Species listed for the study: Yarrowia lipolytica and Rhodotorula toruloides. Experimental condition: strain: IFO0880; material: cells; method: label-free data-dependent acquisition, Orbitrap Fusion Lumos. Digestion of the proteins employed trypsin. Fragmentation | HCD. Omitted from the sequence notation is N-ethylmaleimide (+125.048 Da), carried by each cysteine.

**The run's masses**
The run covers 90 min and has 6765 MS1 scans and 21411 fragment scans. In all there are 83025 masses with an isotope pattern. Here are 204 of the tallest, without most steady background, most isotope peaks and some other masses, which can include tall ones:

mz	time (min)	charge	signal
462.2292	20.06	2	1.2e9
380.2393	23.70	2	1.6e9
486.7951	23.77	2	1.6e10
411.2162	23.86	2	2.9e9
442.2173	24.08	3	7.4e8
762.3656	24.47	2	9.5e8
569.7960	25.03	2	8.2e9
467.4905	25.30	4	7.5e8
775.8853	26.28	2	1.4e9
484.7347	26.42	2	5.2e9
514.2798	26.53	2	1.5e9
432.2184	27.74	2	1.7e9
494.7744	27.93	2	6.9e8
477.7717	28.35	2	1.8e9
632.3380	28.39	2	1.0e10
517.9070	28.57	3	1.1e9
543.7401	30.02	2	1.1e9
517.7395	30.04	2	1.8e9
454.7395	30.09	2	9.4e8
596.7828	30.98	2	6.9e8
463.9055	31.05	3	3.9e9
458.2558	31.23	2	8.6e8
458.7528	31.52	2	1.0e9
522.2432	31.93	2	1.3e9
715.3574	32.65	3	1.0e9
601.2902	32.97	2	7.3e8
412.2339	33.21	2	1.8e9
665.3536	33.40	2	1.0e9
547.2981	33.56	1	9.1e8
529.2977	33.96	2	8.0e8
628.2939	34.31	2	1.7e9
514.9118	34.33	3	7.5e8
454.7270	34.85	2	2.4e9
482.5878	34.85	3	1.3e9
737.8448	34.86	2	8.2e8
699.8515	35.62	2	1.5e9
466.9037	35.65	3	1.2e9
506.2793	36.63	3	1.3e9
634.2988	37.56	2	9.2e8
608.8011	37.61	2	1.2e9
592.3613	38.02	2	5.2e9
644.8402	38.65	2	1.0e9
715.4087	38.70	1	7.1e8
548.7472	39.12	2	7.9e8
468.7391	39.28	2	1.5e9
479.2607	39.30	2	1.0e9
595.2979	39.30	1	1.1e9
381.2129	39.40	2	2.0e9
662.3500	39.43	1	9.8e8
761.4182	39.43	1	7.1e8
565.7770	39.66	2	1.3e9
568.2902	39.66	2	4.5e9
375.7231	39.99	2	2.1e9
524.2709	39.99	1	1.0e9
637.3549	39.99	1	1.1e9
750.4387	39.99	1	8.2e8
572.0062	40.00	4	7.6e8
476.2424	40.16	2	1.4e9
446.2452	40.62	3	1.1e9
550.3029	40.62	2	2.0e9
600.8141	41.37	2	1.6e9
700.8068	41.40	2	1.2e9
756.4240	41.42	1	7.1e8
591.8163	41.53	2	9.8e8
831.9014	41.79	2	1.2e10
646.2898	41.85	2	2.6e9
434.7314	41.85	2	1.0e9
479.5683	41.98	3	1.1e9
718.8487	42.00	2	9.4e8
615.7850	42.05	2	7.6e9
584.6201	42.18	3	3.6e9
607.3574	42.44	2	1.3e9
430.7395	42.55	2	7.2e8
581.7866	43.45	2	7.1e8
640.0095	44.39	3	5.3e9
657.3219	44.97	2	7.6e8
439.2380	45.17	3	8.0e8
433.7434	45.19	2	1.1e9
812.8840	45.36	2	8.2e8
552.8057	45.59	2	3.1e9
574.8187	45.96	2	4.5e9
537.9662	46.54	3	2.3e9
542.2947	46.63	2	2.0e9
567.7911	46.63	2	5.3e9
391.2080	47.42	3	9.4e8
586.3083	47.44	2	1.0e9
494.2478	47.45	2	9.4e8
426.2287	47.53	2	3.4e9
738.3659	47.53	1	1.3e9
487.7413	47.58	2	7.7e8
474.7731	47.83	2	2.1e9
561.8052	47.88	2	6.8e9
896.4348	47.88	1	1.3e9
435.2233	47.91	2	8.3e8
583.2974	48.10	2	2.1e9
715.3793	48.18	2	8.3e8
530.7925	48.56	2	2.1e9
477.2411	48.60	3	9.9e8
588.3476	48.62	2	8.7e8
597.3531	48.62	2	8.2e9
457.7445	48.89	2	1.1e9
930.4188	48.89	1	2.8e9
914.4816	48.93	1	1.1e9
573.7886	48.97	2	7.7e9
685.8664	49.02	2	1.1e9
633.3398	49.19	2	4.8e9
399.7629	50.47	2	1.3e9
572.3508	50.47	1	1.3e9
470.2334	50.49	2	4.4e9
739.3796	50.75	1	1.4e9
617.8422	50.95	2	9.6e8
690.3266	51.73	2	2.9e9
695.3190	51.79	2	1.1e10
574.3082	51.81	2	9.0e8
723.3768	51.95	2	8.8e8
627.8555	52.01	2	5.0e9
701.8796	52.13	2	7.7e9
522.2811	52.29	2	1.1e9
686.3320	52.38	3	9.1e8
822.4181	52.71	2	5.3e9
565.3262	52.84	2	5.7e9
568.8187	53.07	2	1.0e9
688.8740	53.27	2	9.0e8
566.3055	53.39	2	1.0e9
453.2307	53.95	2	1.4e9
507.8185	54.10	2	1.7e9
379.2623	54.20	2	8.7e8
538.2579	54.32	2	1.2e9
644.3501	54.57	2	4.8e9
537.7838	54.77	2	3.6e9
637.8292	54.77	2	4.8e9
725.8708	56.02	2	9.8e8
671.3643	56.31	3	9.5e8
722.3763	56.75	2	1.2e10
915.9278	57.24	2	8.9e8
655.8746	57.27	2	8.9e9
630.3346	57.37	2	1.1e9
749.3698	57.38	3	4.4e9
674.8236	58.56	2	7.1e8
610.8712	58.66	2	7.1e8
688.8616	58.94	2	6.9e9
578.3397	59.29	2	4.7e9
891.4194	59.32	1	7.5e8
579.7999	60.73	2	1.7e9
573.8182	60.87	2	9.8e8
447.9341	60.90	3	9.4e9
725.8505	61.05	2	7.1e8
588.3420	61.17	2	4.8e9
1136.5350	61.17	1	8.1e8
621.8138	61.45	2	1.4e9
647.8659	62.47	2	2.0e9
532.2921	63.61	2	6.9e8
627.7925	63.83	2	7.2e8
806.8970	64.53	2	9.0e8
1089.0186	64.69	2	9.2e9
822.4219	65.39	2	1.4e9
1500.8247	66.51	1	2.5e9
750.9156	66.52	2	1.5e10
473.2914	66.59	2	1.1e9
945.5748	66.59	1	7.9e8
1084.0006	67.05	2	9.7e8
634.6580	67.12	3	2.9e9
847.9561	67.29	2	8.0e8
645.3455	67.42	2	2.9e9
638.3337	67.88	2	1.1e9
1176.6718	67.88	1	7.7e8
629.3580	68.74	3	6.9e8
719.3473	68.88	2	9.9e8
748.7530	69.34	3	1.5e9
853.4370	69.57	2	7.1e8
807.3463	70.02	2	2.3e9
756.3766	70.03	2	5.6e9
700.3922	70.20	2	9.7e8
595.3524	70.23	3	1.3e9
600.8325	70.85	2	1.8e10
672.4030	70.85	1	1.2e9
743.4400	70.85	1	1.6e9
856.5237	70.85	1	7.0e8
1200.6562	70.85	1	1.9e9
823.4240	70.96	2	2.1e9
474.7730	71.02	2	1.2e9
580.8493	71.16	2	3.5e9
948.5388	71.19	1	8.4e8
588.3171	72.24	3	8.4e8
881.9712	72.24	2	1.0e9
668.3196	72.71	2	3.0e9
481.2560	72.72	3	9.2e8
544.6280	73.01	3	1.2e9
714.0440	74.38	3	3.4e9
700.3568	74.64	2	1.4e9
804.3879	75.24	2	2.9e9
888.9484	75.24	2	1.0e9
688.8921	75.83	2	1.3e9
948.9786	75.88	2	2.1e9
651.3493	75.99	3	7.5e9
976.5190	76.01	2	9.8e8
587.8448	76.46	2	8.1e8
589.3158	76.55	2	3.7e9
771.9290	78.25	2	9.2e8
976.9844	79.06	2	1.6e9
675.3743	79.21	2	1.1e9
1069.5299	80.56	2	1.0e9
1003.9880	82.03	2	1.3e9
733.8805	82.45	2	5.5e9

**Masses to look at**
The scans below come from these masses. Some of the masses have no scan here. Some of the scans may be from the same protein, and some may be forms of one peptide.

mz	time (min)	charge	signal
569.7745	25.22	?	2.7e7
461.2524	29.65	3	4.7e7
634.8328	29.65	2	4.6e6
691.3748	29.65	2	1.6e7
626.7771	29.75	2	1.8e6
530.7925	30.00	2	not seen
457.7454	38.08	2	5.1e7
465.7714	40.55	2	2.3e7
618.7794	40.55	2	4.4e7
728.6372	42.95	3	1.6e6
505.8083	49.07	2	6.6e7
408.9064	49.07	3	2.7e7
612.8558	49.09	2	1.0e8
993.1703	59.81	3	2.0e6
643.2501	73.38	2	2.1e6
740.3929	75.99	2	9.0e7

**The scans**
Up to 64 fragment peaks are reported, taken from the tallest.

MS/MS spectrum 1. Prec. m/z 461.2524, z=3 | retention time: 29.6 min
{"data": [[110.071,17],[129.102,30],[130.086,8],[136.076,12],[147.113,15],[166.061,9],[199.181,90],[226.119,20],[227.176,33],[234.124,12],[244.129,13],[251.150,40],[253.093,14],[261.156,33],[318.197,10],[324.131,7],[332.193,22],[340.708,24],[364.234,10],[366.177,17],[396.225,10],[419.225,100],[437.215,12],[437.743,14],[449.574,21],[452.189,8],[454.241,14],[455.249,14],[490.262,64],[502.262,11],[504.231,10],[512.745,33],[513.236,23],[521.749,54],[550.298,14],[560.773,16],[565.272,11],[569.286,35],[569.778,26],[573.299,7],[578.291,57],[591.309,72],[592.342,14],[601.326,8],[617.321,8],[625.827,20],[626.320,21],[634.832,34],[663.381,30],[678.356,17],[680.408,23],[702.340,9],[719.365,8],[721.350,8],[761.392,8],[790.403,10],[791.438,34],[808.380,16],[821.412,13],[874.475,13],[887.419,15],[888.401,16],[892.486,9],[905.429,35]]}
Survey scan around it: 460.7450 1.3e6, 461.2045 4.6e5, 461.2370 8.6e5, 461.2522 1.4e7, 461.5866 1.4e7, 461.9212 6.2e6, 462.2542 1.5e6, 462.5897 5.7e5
Proposed sequence: LLLHDAQTASANK [very high]
Protein: Armadillo-type fold (FGENESH: predicted gene_17.100, A0A0K3CVP4)
Peak assignments: 419.225 y4, 199.181 a2, 591.309 y6, 490.262 y5, 578.291 y11++, 521.749 y10++, 251.150 LH internal, 905.429 y9, 569.286 y11-H2O++, 634.832 y12++, 791.438 b7, 227.176 b2, 512.745 y10-H2O++, 261.156 y2, 129.102 y1-H2O, 663.381 b6, 569.778 y11-NH3++, 513.236 y10-NH3++, 332.193 y3, 626.320 y12-NH3++, 625.827 y12-H2O++, 110.071 H immonium, 366.177 LHD internal, 888.401 y9-NH3, 887.419 y9-H2O, 147.113 y1, 253.093 HD internal, 592.342 b5, 455.249 prec-H2O+++, 437.743 b8-H2O++, 874.475 b8-H2O, 244.129 y2-NH3, 437.215 LHDA internal, 396.225 b7++, 790.403 y8, 364.234 LLH internal, 702.340 y7-NH3, 892.486 b8, 452.189 HDAQ internal, 130.086 y1-NH3, 719.365 y7, 573.299 y6-H2O, 324.131 HDA internal

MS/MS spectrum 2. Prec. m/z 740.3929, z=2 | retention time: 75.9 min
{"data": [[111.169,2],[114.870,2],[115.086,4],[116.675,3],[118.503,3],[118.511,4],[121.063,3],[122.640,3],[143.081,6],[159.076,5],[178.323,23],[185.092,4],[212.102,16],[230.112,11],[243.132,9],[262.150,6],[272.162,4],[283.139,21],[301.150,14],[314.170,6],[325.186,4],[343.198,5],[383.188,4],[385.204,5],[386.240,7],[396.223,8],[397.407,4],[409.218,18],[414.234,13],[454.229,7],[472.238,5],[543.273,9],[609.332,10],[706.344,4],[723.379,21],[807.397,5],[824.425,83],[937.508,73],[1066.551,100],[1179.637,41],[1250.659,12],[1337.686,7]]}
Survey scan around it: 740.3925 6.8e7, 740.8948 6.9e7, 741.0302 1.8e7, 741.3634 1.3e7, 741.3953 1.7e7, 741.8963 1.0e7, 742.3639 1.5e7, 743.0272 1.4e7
Proposed sequence: AASALEITNSIFSR [very high]
Protein: Armadillo-type fold (FGENESH: predicted gene_17.100, A0A0K3CVP4)
Peak assignments: 1066.551 y9, 824.425 y7, 937.508 y8, 1179.637 y10, 283.139 b4-H2O, 723.379 y6, 409.218 y3, 212.102 b3-H2O, 301.150 b4, 414.234 b5, 1250.659 y11, 230.112 b3, 609.332 y5, 543.273 b6, 243.132 LE internal, 396.223 b5-H2O, 1337.686 y12, 386.240 a5, 314.170 ALE internal, 262.150 y2, 143.081 b2, 159.076 AS internal, 343.198 ASAL internal, 807.397 y7-NH3, 706.344 y6-NH3, 115.086 a2

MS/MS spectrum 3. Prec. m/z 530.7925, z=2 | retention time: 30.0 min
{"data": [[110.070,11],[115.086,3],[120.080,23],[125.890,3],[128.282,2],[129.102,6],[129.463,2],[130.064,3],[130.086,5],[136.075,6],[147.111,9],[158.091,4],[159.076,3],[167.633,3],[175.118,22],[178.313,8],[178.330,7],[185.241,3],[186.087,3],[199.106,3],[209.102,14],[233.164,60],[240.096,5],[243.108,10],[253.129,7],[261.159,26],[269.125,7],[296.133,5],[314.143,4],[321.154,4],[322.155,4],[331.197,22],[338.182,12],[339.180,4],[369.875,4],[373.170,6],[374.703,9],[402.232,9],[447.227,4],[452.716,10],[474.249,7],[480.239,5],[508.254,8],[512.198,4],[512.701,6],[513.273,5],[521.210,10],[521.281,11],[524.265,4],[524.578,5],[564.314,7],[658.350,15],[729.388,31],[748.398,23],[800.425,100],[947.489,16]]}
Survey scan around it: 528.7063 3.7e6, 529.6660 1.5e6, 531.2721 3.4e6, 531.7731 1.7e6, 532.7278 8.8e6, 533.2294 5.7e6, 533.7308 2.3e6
Proposed sequence: LFAAQQAPSK [very high]
Protein: BY PROTMAP: gi|342319082|gb|EGU11033.1| Proteophosphoglycan ppg4 [Rhodotorula glutinis ATCC 204091] (FGENESH: predicted gene_3.171, A0A0K3C829)
Peak assignments: 800.425 y8, 233.164 a2, 729.388 y7, 261.159 b2, 120.080 F immonium, 331.197 y3, 947.489 y9, 658.350 y6, 402.232 y4, 147.111 y1, 474.249 y9++, 129.102 y1-H2O, 513.273 b5-H2O, 130.086 y1-NH3

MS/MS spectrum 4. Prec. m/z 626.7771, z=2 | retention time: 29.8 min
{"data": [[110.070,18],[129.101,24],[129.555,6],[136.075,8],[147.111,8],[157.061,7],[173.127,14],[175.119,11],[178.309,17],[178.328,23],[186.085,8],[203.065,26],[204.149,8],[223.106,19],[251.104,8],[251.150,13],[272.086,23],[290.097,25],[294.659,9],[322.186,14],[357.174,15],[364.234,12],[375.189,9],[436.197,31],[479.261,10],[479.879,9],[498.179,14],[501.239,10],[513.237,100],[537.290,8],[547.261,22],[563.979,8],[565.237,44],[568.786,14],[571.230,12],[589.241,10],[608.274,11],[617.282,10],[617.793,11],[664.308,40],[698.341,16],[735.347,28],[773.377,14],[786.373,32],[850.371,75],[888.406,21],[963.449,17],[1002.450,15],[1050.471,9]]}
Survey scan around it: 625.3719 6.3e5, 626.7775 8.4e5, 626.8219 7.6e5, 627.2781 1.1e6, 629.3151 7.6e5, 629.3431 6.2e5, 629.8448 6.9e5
Proposed sequence: SDSIDAVEGGM[Oxidation]R [very high]
Protein: Armadillo-type fold (FGENESH: predicted gene_17.100, A0A0K3CVP4)
Peak assignments: 850.371 y8, 565.237 y5, 664.308 y6, 786.373 y8-CH4SO, 436.197 y4, 735.347 y7, 203.065 b2, 290.097 b3, 272.086 b3-H2O, 963.449 y9, 357.174 AVEG internal, 571.230 b6-H2O, 175.119 y1, 501.239 y5-CH4SO, 589.241 b6, 1050.471 y10

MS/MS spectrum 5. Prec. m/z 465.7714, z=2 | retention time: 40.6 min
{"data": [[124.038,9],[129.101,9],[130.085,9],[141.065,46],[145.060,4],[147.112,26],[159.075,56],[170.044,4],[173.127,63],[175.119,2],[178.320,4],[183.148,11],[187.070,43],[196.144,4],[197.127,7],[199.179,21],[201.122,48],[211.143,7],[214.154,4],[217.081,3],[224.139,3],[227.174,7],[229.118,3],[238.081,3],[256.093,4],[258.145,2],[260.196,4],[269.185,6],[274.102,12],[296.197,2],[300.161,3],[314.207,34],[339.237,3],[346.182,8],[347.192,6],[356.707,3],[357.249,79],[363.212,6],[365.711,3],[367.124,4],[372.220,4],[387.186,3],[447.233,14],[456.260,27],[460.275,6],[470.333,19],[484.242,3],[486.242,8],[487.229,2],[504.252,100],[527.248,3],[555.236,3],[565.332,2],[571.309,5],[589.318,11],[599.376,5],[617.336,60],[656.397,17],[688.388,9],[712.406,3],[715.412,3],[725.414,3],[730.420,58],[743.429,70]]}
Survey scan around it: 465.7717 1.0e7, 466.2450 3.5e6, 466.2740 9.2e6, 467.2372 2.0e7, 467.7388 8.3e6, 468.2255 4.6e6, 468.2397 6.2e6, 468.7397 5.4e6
Proposed sequence: SILIGTGGGR [very high]
Protein: RHTO0S10e01398g1_1 (RHTO0S_10e01398g, A0A061BAB6)
Peak assignments: 504.252 y6, 173.127 a2, 617.336 y7, 730.420 y8, 159.075 GT internal, 201.122 b2, 141.065 GT-H2O internal, 314.207 b3, 199.179 IL-CO internal, 447.233 y5, 346.182 y4, 486.242 y6-H2O, 227.174 IL internal, 365.711 y8++, 356.707 y8-H2O++, 712.406 y8-H2O, 175.119 y1, 296.197 b3-H2O, 487.229 y6-NH3

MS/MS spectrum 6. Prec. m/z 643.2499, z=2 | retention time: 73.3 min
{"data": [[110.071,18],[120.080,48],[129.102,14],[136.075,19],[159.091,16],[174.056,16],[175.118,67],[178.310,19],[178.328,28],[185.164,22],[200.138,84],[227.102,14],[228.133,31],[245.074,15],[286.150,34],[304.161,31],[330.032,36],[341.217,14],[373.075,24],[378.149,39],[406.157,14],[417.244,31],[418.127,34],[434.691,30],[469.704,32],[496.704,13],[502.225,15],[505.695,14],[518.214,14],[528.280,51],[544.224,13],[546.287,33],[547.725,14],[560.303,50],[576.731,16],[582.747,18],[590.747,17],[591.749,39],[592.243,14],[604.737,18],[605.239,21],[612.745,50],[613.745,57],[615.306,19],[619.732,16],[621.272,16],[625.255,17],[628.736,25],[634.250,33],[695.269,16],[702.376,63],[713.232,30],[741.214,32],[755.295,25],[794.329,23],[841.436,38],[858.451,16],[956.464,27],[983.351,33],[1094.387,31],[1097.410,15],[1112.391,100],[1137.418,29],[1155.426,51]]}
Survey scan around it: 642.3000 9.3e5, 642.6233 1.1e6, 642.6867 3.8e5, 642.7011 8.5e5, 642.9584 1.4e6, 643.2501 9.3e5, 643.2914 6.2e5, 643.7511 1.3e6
Proposed sequence: no peptide assigned

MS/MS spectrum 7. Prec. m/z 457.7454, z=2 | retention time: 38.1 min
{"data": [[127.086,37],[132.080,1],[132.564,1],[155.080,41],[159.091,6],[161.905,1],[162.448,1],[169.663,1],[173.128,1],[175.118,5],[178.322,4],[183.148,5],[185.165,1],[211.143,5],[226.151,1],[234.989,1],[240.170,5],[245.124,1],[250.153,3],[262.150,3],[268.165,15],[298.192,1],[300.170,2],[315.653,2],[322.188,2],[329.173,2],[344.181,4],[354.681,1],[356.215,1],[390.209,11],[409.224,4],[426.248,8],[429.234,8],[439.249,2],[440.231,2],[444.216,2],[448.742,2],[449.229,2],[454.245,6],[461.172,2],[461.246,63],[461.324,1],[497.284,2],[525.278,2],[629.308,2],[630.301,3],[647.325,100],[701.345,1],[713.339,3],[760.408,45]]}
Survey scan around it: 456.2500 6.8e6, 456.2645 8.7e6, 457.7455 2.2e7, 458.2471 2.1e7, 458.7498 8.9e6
Proposed sequence: GPLWAQSR [very high]
Protein: BY PROTMAP: gi|342319082|gb|EGU11033.1| Proteophosphoglycan ppg4 [Rhodotorula glutinis ATCC 204091] (FGENESH: predicted gene_3.171, A0A0K3C829)
Peak assignments: 647.325 y5, 461.246 y4, 760.408 y6, 155.080 b2, 127.086 a2, 268.165 b3, 390.209 y3, 429.234 y7++, 426.248 a4, 454.245 b4, 159.091 W immonium, 183.148 PL-CO internal, 211.143 PL internal, 240.170 a3, 175.118 y1, 262.150 y2, 630.301 y5-NH3, 250.153 b3-H2O, 448.742 prec-H2O++, 444.216 y4-NH3, 300.170 LW internal, 629.308 y5-H2O, 315.653 y5-NH3++, 449.229 prec-NH3++, 525.278 b5, 497.284 a5, 245.124 y2-NH3

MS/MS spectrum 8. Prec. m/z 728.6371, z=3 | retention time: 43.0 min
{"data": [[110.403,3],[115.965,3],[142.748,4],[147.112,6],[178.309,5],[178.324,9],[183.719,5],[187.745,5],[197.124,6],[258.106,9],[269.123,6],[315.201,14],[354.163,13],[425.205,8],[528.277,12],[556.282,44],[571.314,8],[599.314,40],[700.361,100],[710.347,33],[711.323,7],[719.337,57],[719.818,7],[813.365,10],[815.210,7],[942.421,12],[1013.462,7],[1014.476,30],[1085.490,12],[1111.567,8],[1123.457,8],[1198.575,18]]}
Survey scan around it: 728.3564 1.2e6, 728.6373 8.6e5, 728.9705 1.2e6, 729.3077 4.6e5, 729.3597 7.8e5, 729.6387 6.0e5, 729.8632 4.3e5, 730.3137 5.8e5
Proposed sequence: unassigned

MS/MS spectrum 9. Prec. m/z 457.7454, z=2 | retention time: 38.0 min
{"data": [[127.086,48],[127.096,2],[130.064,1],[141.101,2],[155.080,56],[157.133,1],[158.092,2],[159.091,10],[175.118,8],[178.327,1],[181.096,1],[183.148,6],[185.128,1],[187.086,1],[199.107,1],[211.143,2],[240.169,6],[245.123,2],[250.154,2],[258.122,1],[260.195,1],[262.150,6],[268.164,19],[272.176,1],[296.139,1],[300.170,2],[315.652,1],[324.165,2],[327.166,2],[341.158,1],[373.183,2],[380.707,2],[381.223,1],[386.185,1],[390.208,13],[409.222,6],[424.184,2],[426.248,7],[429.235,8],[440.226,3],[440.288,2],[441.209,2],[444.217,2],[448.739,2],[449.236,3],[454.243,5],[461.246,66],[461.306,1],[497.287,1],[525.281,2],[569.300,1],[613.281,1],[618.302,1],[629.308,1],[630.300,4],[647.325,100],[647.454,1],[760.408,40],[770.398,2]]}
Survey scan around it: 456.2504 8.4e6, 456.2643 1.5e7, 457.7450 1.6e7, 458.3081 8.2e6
Same precursor as scan 7 and at about the same time. The peaks in common include that scan's b5, y1, y2, y3, y4, y5, y6 and y7++.
Proposed sequence: GPLWAQSR [very high]
Protein: BY PROTMAP: gi|342319082|gb|EGU11033.1| Proteophosphoglycan ppg4 [Rhodotorula glutinis ATCC 204091] (FGENESH: predicted gene_3.171, A0A0K3C829)
Peak assignments: 647.325 y5, 461.246 y4, 155.080 b2, 127.086 a2, 760.408 y6, 268.164 b3, 390.208 y3, 159.091 W immonium, 429.235 y7++, 175.118 y1, 426.248 a4, 240.169 a3, 262.150 y2, 183.148 PL-CO internal, 454.243 b4, 630.300 y5-NH3, 449.236 prec-NH3++, 250.154 b3-H2O, 300.170 LW internal, 211.143 PL internal, 245.123 y2-NH3, 158.092 y1-NH3, 373.183 y3-NH3, 448.739 prec-H2O++, 525.281 b5, 444.217 y4-NH3, 324.165 y5++, 380.707 y6++, 497.287 a5, 315.652 y5-NH3++, 272.176 LW-CO internal, 258.122 WA internal, 629.308 y5-H2O

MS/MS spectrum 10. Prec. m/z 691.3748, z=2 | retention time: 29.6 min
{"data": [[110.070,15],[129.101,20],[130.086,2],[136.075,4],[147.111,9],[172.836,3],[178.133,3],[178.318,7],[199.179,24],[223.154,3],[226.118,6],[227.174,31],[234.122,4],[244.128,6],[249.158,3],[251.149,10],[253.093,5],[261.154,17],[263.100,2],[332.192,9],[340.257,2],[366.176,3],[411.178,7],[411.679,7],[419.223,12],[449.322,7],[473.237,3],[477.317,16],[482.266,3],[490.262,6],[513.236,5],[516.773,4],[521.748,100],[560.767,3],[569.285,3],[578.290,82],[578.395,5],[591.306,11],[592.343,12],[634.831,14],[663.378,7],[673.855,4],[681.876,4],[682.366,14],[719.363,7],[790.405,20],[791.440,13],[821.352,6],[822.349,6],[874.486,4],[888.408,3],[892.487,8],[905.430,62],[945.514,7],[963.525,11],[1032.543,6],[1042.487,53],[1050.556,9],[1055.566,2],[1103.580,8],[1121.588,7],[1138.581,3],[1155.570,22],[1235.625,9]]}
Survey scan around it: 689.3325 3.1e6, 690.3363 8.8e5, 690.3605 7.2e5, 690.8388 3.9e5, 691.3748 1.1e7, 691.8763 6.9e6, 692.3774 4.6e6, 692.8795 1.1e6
The same neutral mass as scan 1, at another charge and at about the same time. The peaks in common include that scan's y5, y6, y7, y8, y9, y10++, y11++ and y12++.
Proposed sequence: LLLHDAQTASANK [very high]
Protein: Armadillo-type fold (FGENESH: predicted gene_17.100, A0A0K3CVP4)
Peak assignments: 521.748 y10++, 578.290 y11++, 905.430 y9, 1042.487 y10, 227.174 b2, 199.179 a2, 1155.570 y11, 790.405 y8, 129.101 y1-H2O, 261.154 y2, 477.317 b4, 110.070 H immonium, 634.831 y12++, 682.366 prec-H2O++, 791.440 b7, 419.223 y4, 592.343 b5, 591.306 y6, 963.525 b9, 251.149 LH internal, 147.111 y1, 1235.625 b12, 1050.556 b10, 332.192 y3, 1103.580 b11-H2O, 892.487 b8, 1121.588 b11, 663.378 b6, 945.514 b9-H2O, 719.363 y7, 449.322 a4, 490.262 y5, 1032.543 b10-H2O, 244.128 y2-NH3, 253.093 HD internal, 513.236 y10-NH3++, 516.773 b10-H2O++, 874.486 b8-H2O, 366.176 LHD internal, 223.154 LH-CO internal, 569.285 y11-H2O++, 888.408 y9-NH3, 473.237 y5-NH3, 482.266 b9++, 340.257 b3, 130.086 y1-NH3

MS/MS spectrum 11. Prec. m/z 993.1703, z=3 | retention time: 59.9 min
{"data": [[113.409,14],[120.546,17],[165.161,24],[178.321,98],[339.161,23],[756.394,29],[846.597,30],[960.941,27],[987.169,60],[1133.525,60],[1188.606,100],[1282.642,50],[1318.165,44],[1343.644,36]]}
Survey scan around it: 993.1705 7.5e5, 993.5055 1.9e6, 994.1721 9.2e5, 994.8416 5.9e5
Proposed sequence: QTLASTPPRTPSQTPAPLPTDFAPDQSR [low]
Protein: aminodeoxychorismate synthase (AAT19DRAFT_13669, A0A2T0AC74), if the peptide is right
Peak assignments: 1188.606 b23++, 1133.525 y10, 987.169 prec-H2O+++, 1282.642 y24++, 1318.165 y25++, 1343.644 y12

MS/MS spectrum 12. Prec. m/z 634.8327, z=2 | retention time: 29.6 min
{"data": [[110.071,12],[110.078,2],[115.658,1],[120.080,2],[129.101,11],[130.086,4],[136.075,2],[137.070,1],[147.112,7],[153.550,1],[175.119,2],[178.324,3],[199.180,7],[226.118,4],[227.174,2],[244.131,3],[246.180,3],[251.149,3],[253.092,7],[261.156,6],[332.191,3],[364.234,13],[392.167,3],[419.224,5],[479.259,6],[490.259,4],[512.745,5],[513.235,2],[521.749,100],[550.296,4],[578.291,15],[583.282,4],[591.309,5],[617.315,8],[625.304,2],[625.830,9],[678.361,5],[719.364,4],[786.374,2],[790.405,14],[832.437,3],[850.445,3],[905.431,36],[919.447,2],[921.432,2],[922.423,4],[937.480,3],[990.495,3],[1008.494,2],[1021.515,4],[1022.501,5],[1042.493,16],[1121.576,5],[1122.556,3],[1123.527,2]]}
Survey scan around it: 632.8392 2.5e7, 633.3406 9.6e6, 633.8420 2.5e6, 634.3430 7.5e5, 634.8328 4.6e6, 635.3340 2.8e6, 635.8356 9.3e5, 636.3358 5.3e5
Compared with scan 10, this peptide measures about 113.08 Da lighter. The two peak together, so the shorter may have broken off the longer in the ion source. Shared peaks include that scan's y5, y6, y7, y8, y9, y10, y10++ and y11++. Moved by the same mass: scan 10's b4 to 364.234 (b3 here), b5 to 479.259 (b4 here), b6 to 550.296 (b5 here), b7 to 678.361 (b6 here), b9 to 850.445 (b8 here).
Proposed sequence: LLHDAQTASANK [very high]
Protein: Armadillo-type fold (FGENESH: predicted gene_17.100, A0A0K3CVP4)
Peak assignments: 521.749 y10++, 905.431 y9, 1042.493 y10, 578.291 y11++, 790.405 y8, 364.234 b3, 110.071 H immonium, 129.101 y1-H2O, 625.830 prec-H2O++, 253.092 HD internal, 199.180 a2, 147.112 y1, 261.156 y2, 479.259 b4, 591.309 y6, 419.224 y4, 512.745 y10-H2O++, 678.361 b6, 719.364 y7, 130.086 y1-NH3, 550.296 b5, 490.259 y5, 332.191 y3, 937.480 b9, 1122.556 b11, 251.149 LH internal, 990.495 b10-H2O, 244.131 y2-NH3, 850.445 b8, 832.437 b8-H2O, 227.174 b2, 1008.494 b10, 919.447 b9-H2O, 513.235 y10-NH3++

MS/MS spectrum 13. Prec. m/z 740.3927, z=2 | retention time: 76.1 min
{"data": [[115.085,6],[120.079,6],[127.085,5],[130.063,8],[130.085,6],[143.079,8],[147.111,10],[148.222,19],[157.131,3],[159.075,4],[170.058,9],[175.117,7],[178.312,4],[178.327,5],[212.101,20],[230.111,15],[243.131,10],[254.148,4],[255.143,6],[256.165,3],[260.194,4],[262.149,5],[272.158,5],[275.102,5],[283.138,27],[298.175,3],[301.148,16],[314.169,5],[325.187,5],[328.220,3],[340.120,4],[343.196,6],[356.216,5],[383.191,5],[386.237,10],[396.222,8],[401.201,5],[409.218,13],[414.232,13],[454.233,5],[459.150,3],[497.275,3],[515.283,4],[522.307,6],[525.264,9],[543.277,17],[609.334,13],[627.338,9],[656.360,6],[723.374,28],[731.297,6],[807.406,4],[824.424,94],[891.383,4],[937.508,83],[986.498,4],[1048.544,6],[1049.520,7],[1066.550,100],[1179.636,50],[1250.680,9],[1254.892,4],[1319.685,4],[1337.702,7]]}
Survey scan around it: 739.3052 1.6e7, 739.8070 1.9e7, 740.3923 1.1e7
Same precursor as scan 2 and at about the same time. Recurring here: scan 2's y5, y6, y7, y8, y9, y10, y11 and y12.
Proposed sequence: AASALEITNSIFSR [very high]
Protein: Armadillo-type fold (FGENESH: predicted gene_17.100, A0A0K3CVP4)
Peak assignments: 1066.550 y9, 824.424 y7, 937.508 y8, 1179.636 y10, 723.374 y6, 283.138 b4-H2O, 212.101 b3-H2O, 543.277 b6, 301.148 b4, 230.111 b3, 414.232 b5, 409.218 y3, 609.334 y5, 243.131 LE internal, 386.237 a5, 1250.680 y11, 525.264 b6-H2O, 143.079 b2, 396.222 b5-H2O, 1337.702 y12, 175.117 y1, 1049.520 y9-NH3, 656.360 b7, 343.196 ASAL internal, 115.085 a2, 522.307 y4, 1048.544 y9-H2O, 120.079 F immonium, 401.201 SALE internal, 356.216 LEI internal, 262.149 y2, 314.169 ALE internal, 272.158 SAL internal, 515.283 a6, 159.075 AS internal, 1319.685 y12-H2O, 807.406 y7-NH3, 254.148 SAL-H2O internal

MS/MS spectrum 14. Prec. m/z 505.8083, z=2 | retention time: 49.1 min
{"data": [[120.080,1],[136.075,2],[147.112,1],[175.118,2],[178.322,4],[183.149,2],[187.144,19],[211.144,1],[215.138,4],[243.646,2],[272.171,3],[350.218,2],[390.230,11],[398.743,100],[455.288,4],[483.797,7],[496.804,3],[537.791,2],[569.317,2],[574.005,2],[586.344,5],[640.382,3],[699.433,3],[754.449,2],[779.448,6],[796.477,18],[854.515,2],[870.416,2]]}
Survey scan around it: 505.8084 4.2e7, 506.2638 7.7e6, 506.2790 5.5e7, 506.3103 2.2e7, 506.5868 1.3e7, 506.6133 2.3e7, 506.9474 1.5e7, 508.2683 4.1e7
Proposed sequence: TLPLSARPR [very high]
Protein: aminodeoxychorismate synthase (AAT19DRAFT_13669, A0A2T0AC74)
Peak assignments: 398.743 y7++, 187.144 a2, 796.477 y7, 390.230 y7-NH3++, 779.448 y7-NH3, 586.344 y5, 215.138 b2, 455.288 y8++, 272.171 y2, 496.804 prec-H2O++, 699.433 y6, 569.317 y5-NH3, 175.118 y1, 183.149 LP-CO internal, 350.218 y6++, 211.144 LP internal

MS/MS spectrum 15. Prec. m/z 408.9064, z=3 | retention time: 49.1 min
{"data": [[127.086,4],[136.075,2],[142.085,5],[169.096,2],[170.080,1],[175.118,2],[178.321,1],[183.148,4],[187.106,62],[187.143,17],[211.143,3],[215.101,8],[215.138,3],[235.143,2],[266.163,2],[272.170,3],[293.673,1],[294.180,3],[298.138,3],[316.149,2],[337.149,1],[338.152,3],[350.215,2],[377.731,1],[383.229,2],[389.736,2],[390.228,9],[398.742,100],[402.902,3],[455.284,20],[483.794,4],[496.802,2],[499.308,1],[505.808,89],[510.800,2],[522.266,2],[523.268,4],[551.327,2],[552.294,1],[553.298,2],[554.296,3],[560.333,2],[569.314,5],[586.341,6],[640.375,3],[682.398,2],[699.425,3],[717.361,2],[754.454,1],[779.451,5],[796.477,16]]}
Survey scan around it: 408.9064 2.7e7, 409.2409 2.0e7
Relative to scan 14, this peptide measures about 214.10 Da heavier. The two peak together, so the shorter may have broken off the longer in the ion source. Recurring here: scan 14's y1, y2, y5, y6, y6++, y7, y7++ and y8++.
Proposed sequence: DVTLPLSARPR [very high]
Protein: aminodeoxychorismate synthase (AAT19DRAFT_13669, A0A2T0AC74)
Peak assignments: 398.742 y7++, 505.808 y9++, 187.106 a2, 455.284 y8++, 187.143 TL-CO internal, 796.477 y7, 390.228 y7-NH3++, 215.101 b2, 586.341 y5, 569.314 y5-NH3, 779.451 y7-NH3, 183.148 LP-CO internal, 699.425 y6, 298.138 b3-H2O, 215.138 TL internal, 402.902 prec-H2O+++, 272.170 y2, 211.143 LP internal, 682.398 y6-NH3, 316.149 b3, 496.802 y9-H2O++, 175.118 y1, 389.736 y7-H2O++, 350.215 y6++, 293.673 y5++, 499.308 y4

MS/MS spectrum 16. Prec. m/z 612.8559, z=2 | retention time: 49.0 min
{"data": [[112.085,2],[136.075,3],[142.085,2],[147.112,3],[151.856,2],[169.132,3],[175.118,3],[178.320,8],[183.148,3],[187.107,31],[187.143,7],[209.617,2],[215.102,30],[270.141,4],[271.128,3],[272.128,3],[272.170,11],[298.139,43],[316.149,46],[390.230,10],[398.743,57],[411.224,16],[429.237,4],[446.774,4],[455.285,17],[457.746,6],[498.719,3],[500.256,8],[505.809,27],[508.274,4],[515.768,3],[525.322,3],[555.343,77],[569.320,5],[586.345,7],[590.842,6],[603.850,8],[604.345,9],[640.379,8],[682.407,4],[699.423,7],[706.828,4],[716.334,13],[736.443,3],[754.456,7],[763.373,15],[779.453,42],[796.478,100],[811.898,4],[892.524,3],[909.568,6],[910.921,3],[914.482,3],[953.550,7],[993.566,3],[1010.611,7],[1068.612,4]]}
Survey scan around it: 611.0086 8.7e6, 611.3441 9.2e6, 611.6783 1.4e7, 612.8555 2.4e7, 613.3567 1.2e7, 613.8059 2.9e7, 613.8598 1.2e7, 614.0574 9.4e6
The same neutral mass as scan 15, in a different charge state and at about the same time. Shared peaks include scan 15's y1, y2, y5, y6, y7, y7++, y8++ and y9++.
Proposed sequence: DVTLPLSARPR [very high]
Protein: aminodeoxychorismate synthase (AAT19DRAFT_13669, A0A2T0AC74)
Peak assignments: 796.478 y7, 555.343 y10++, 398.743 y7++, 316.149 b3, 298.139 b3-H2O, 779.453 y7-NH3, 187.107 a2, 215.102 b2, 505.809 y9++, 455.285 y8++, 411.224 b4-H2O, 272.170 y2, 390.230 y7-NH3++, 604.345 prec-NH3++, 603.850 prec-H2O++, 699.423 y6, 953.550 b9, 586.345 y5, 1010.611 y9, 909.568 y8, 569.320 y5-NH3, 682.407 y6-NH3, 508.274 b5-H2O, 429.237 b4, 446.774 y8-NH3++, 175.118 y1, 892.524 y8-NH3, 993.566 y9-NH3

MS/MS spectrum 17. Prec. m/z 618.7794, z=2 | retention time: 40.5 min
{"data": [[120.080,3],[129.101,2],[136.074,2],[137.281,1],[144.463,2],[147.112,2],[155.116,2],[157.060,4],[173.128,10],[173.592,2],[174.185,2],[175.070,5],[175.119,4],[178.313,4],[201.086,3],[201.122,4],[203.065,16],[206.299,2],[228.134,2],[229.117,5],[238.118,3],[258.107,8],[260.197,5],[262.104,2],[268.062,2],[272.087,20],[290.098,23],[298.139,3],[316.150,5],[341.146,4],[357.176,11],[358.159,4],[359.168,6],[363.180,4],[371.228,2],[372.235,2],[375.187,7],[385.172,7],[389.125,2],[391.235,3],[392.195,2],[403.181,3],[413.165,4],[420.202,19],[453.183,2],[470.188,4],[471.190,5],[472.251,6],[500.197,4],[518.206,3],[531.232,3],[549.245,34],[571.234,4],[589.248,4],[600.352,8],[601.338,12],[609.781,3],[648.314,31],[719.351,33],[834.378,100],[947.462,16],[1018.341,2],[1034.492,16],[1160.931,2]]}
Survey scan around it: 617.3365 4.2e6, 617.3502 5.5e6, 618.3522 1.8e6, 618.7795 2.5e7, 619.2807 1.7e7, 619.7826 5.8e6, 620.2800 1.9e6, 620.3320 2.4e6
Against scan 4, the neutral mass is about 16.00 Da lighter. The peaks in common include scan 4's b2, b3, b6 and y1. Shifted by that mass: scan 4's y4 to 420.202, y5 to 549.245, y6 to 648.314, y7 to 719.351, y8 to 834.378.
Proposed sequence: SDSIDAVEGGMR [very high]
Protein: Armadillo-type fold (FGENESH: predicted gene_17.100, A0A0K3CVP4)
Peak assignments: 834.378 y8, 549.245 y5, 719.351 y7, 648.314 y6, 290.098 b3, 272.087 b3-H2O, 420.202 y4, 1034.492 y10, 947.462 y9, 203.065 b2, 357.176 AVEG internal, 173.128 SI-CO internal, 385.172 b4-H2O, 375.187 a4, 229.117 ID internal, 175.070 a2, 316.150 y6-NH3++, 175.119 y1, 201.122 SI internal, 500.197 b5-H2O, 363.180 y3, 589.248 b6, 571.234 b6-H2O, 403.181 b4, 518.206 b5, 531.232 y5-H2O, 609.781 prec-H2O++, 262.104 a3

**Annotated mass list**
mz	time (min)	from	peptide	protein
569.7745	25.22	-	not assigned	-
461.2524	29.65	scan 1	LLLHDAQTASANK	Armadillo-type fold (A0A0K3CVP4)
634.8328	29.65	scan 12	LLHDAQTASANK	Armadillo-type fold (A0A0K3CVP4)
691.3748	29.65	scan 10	LLLHDAQTASANK	Armadillo-type fold (A0A0K3CVP4)
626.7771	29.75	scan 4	SDSIDAVEGGM[Oxidation]R	Armadillo-type fold (A0A0K3CVP4)
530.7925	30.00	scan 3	LFAAQQAPSK	BY PROTMAP: gi|342319082|gb|EGU11033.1| Proteophosphoglycan ppg4 [Rhodotorula glutinis ATCC 204091] (A0A0K3C829)
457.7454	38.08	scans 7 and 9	GPLWAQSR	BY PROTMAP: gi|342319082|gb|EGU11033.1| Proteophosphoglycan ppg4 [Rhodotorula glutinis ATCC 204091] (A0A0K3C829)
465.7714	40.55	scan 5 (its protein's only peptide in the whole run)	SILIGTGGGR	RHTO0S10e01398g1_1 (A0A061BAB6) (rests on one peptide)
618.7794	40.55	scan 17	SDSIDAVEGGMR	Armadillo-type fold (A0A0K3CVP4)
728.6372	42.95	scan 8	not assigned	-
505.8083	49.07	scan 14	TLPLSARPR	aminodeoxychorismate synthase (A0A2T0AC74)
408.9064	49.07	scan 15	DVTLPLSARPR	aminodeoxychorismate synthase (A0A2T0AC74)
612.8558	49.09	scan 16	DVTLPLSARPR	aminodeoxychorismate synthase (A0A2T0AC74)
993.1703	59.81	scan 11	QTLASTPPRTPSQTPAPLPTDFAPDQSR (uncertain)	aminodeoxychorismate synthase (A0A2T0AC74), if the peptide is right
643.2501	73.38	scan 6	not assigned	-
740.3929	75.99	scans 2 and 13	AASALEITNSIFSR	Armadillo-type fold (A0A0K3CVP4)

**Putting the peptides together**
- Scans 1, 2, 4, 10, 12, 13 and 17: 4 peptides of Armadillo-type fold (FGENESH: predicted gene_17.100, A0A0K3CVP4). These scans cover residues 139-150, 673-686 and 928-940 of its 1058 residues.
- Scans 3, 7 and 9: 2 peptides of BY PROTMAP: gi|342319082|gb|EGU11033.1| Proteophosphoglycan ppg4 [Rhodotorula glutinis ATCC 204091] (FGENESH: predicted gene_3.171, A0A0K3C829). These scans cover residues 7-16 and 737-744 of its 758 residues.
- Scans 14, 15 and 16: 2 peptides of aminodeoxychorismate synthase (AAT19DRAFT_13669, A0A2T0AC74). These scans cover residues 398-408 of its 776 residues. Scan 11 may belong here too.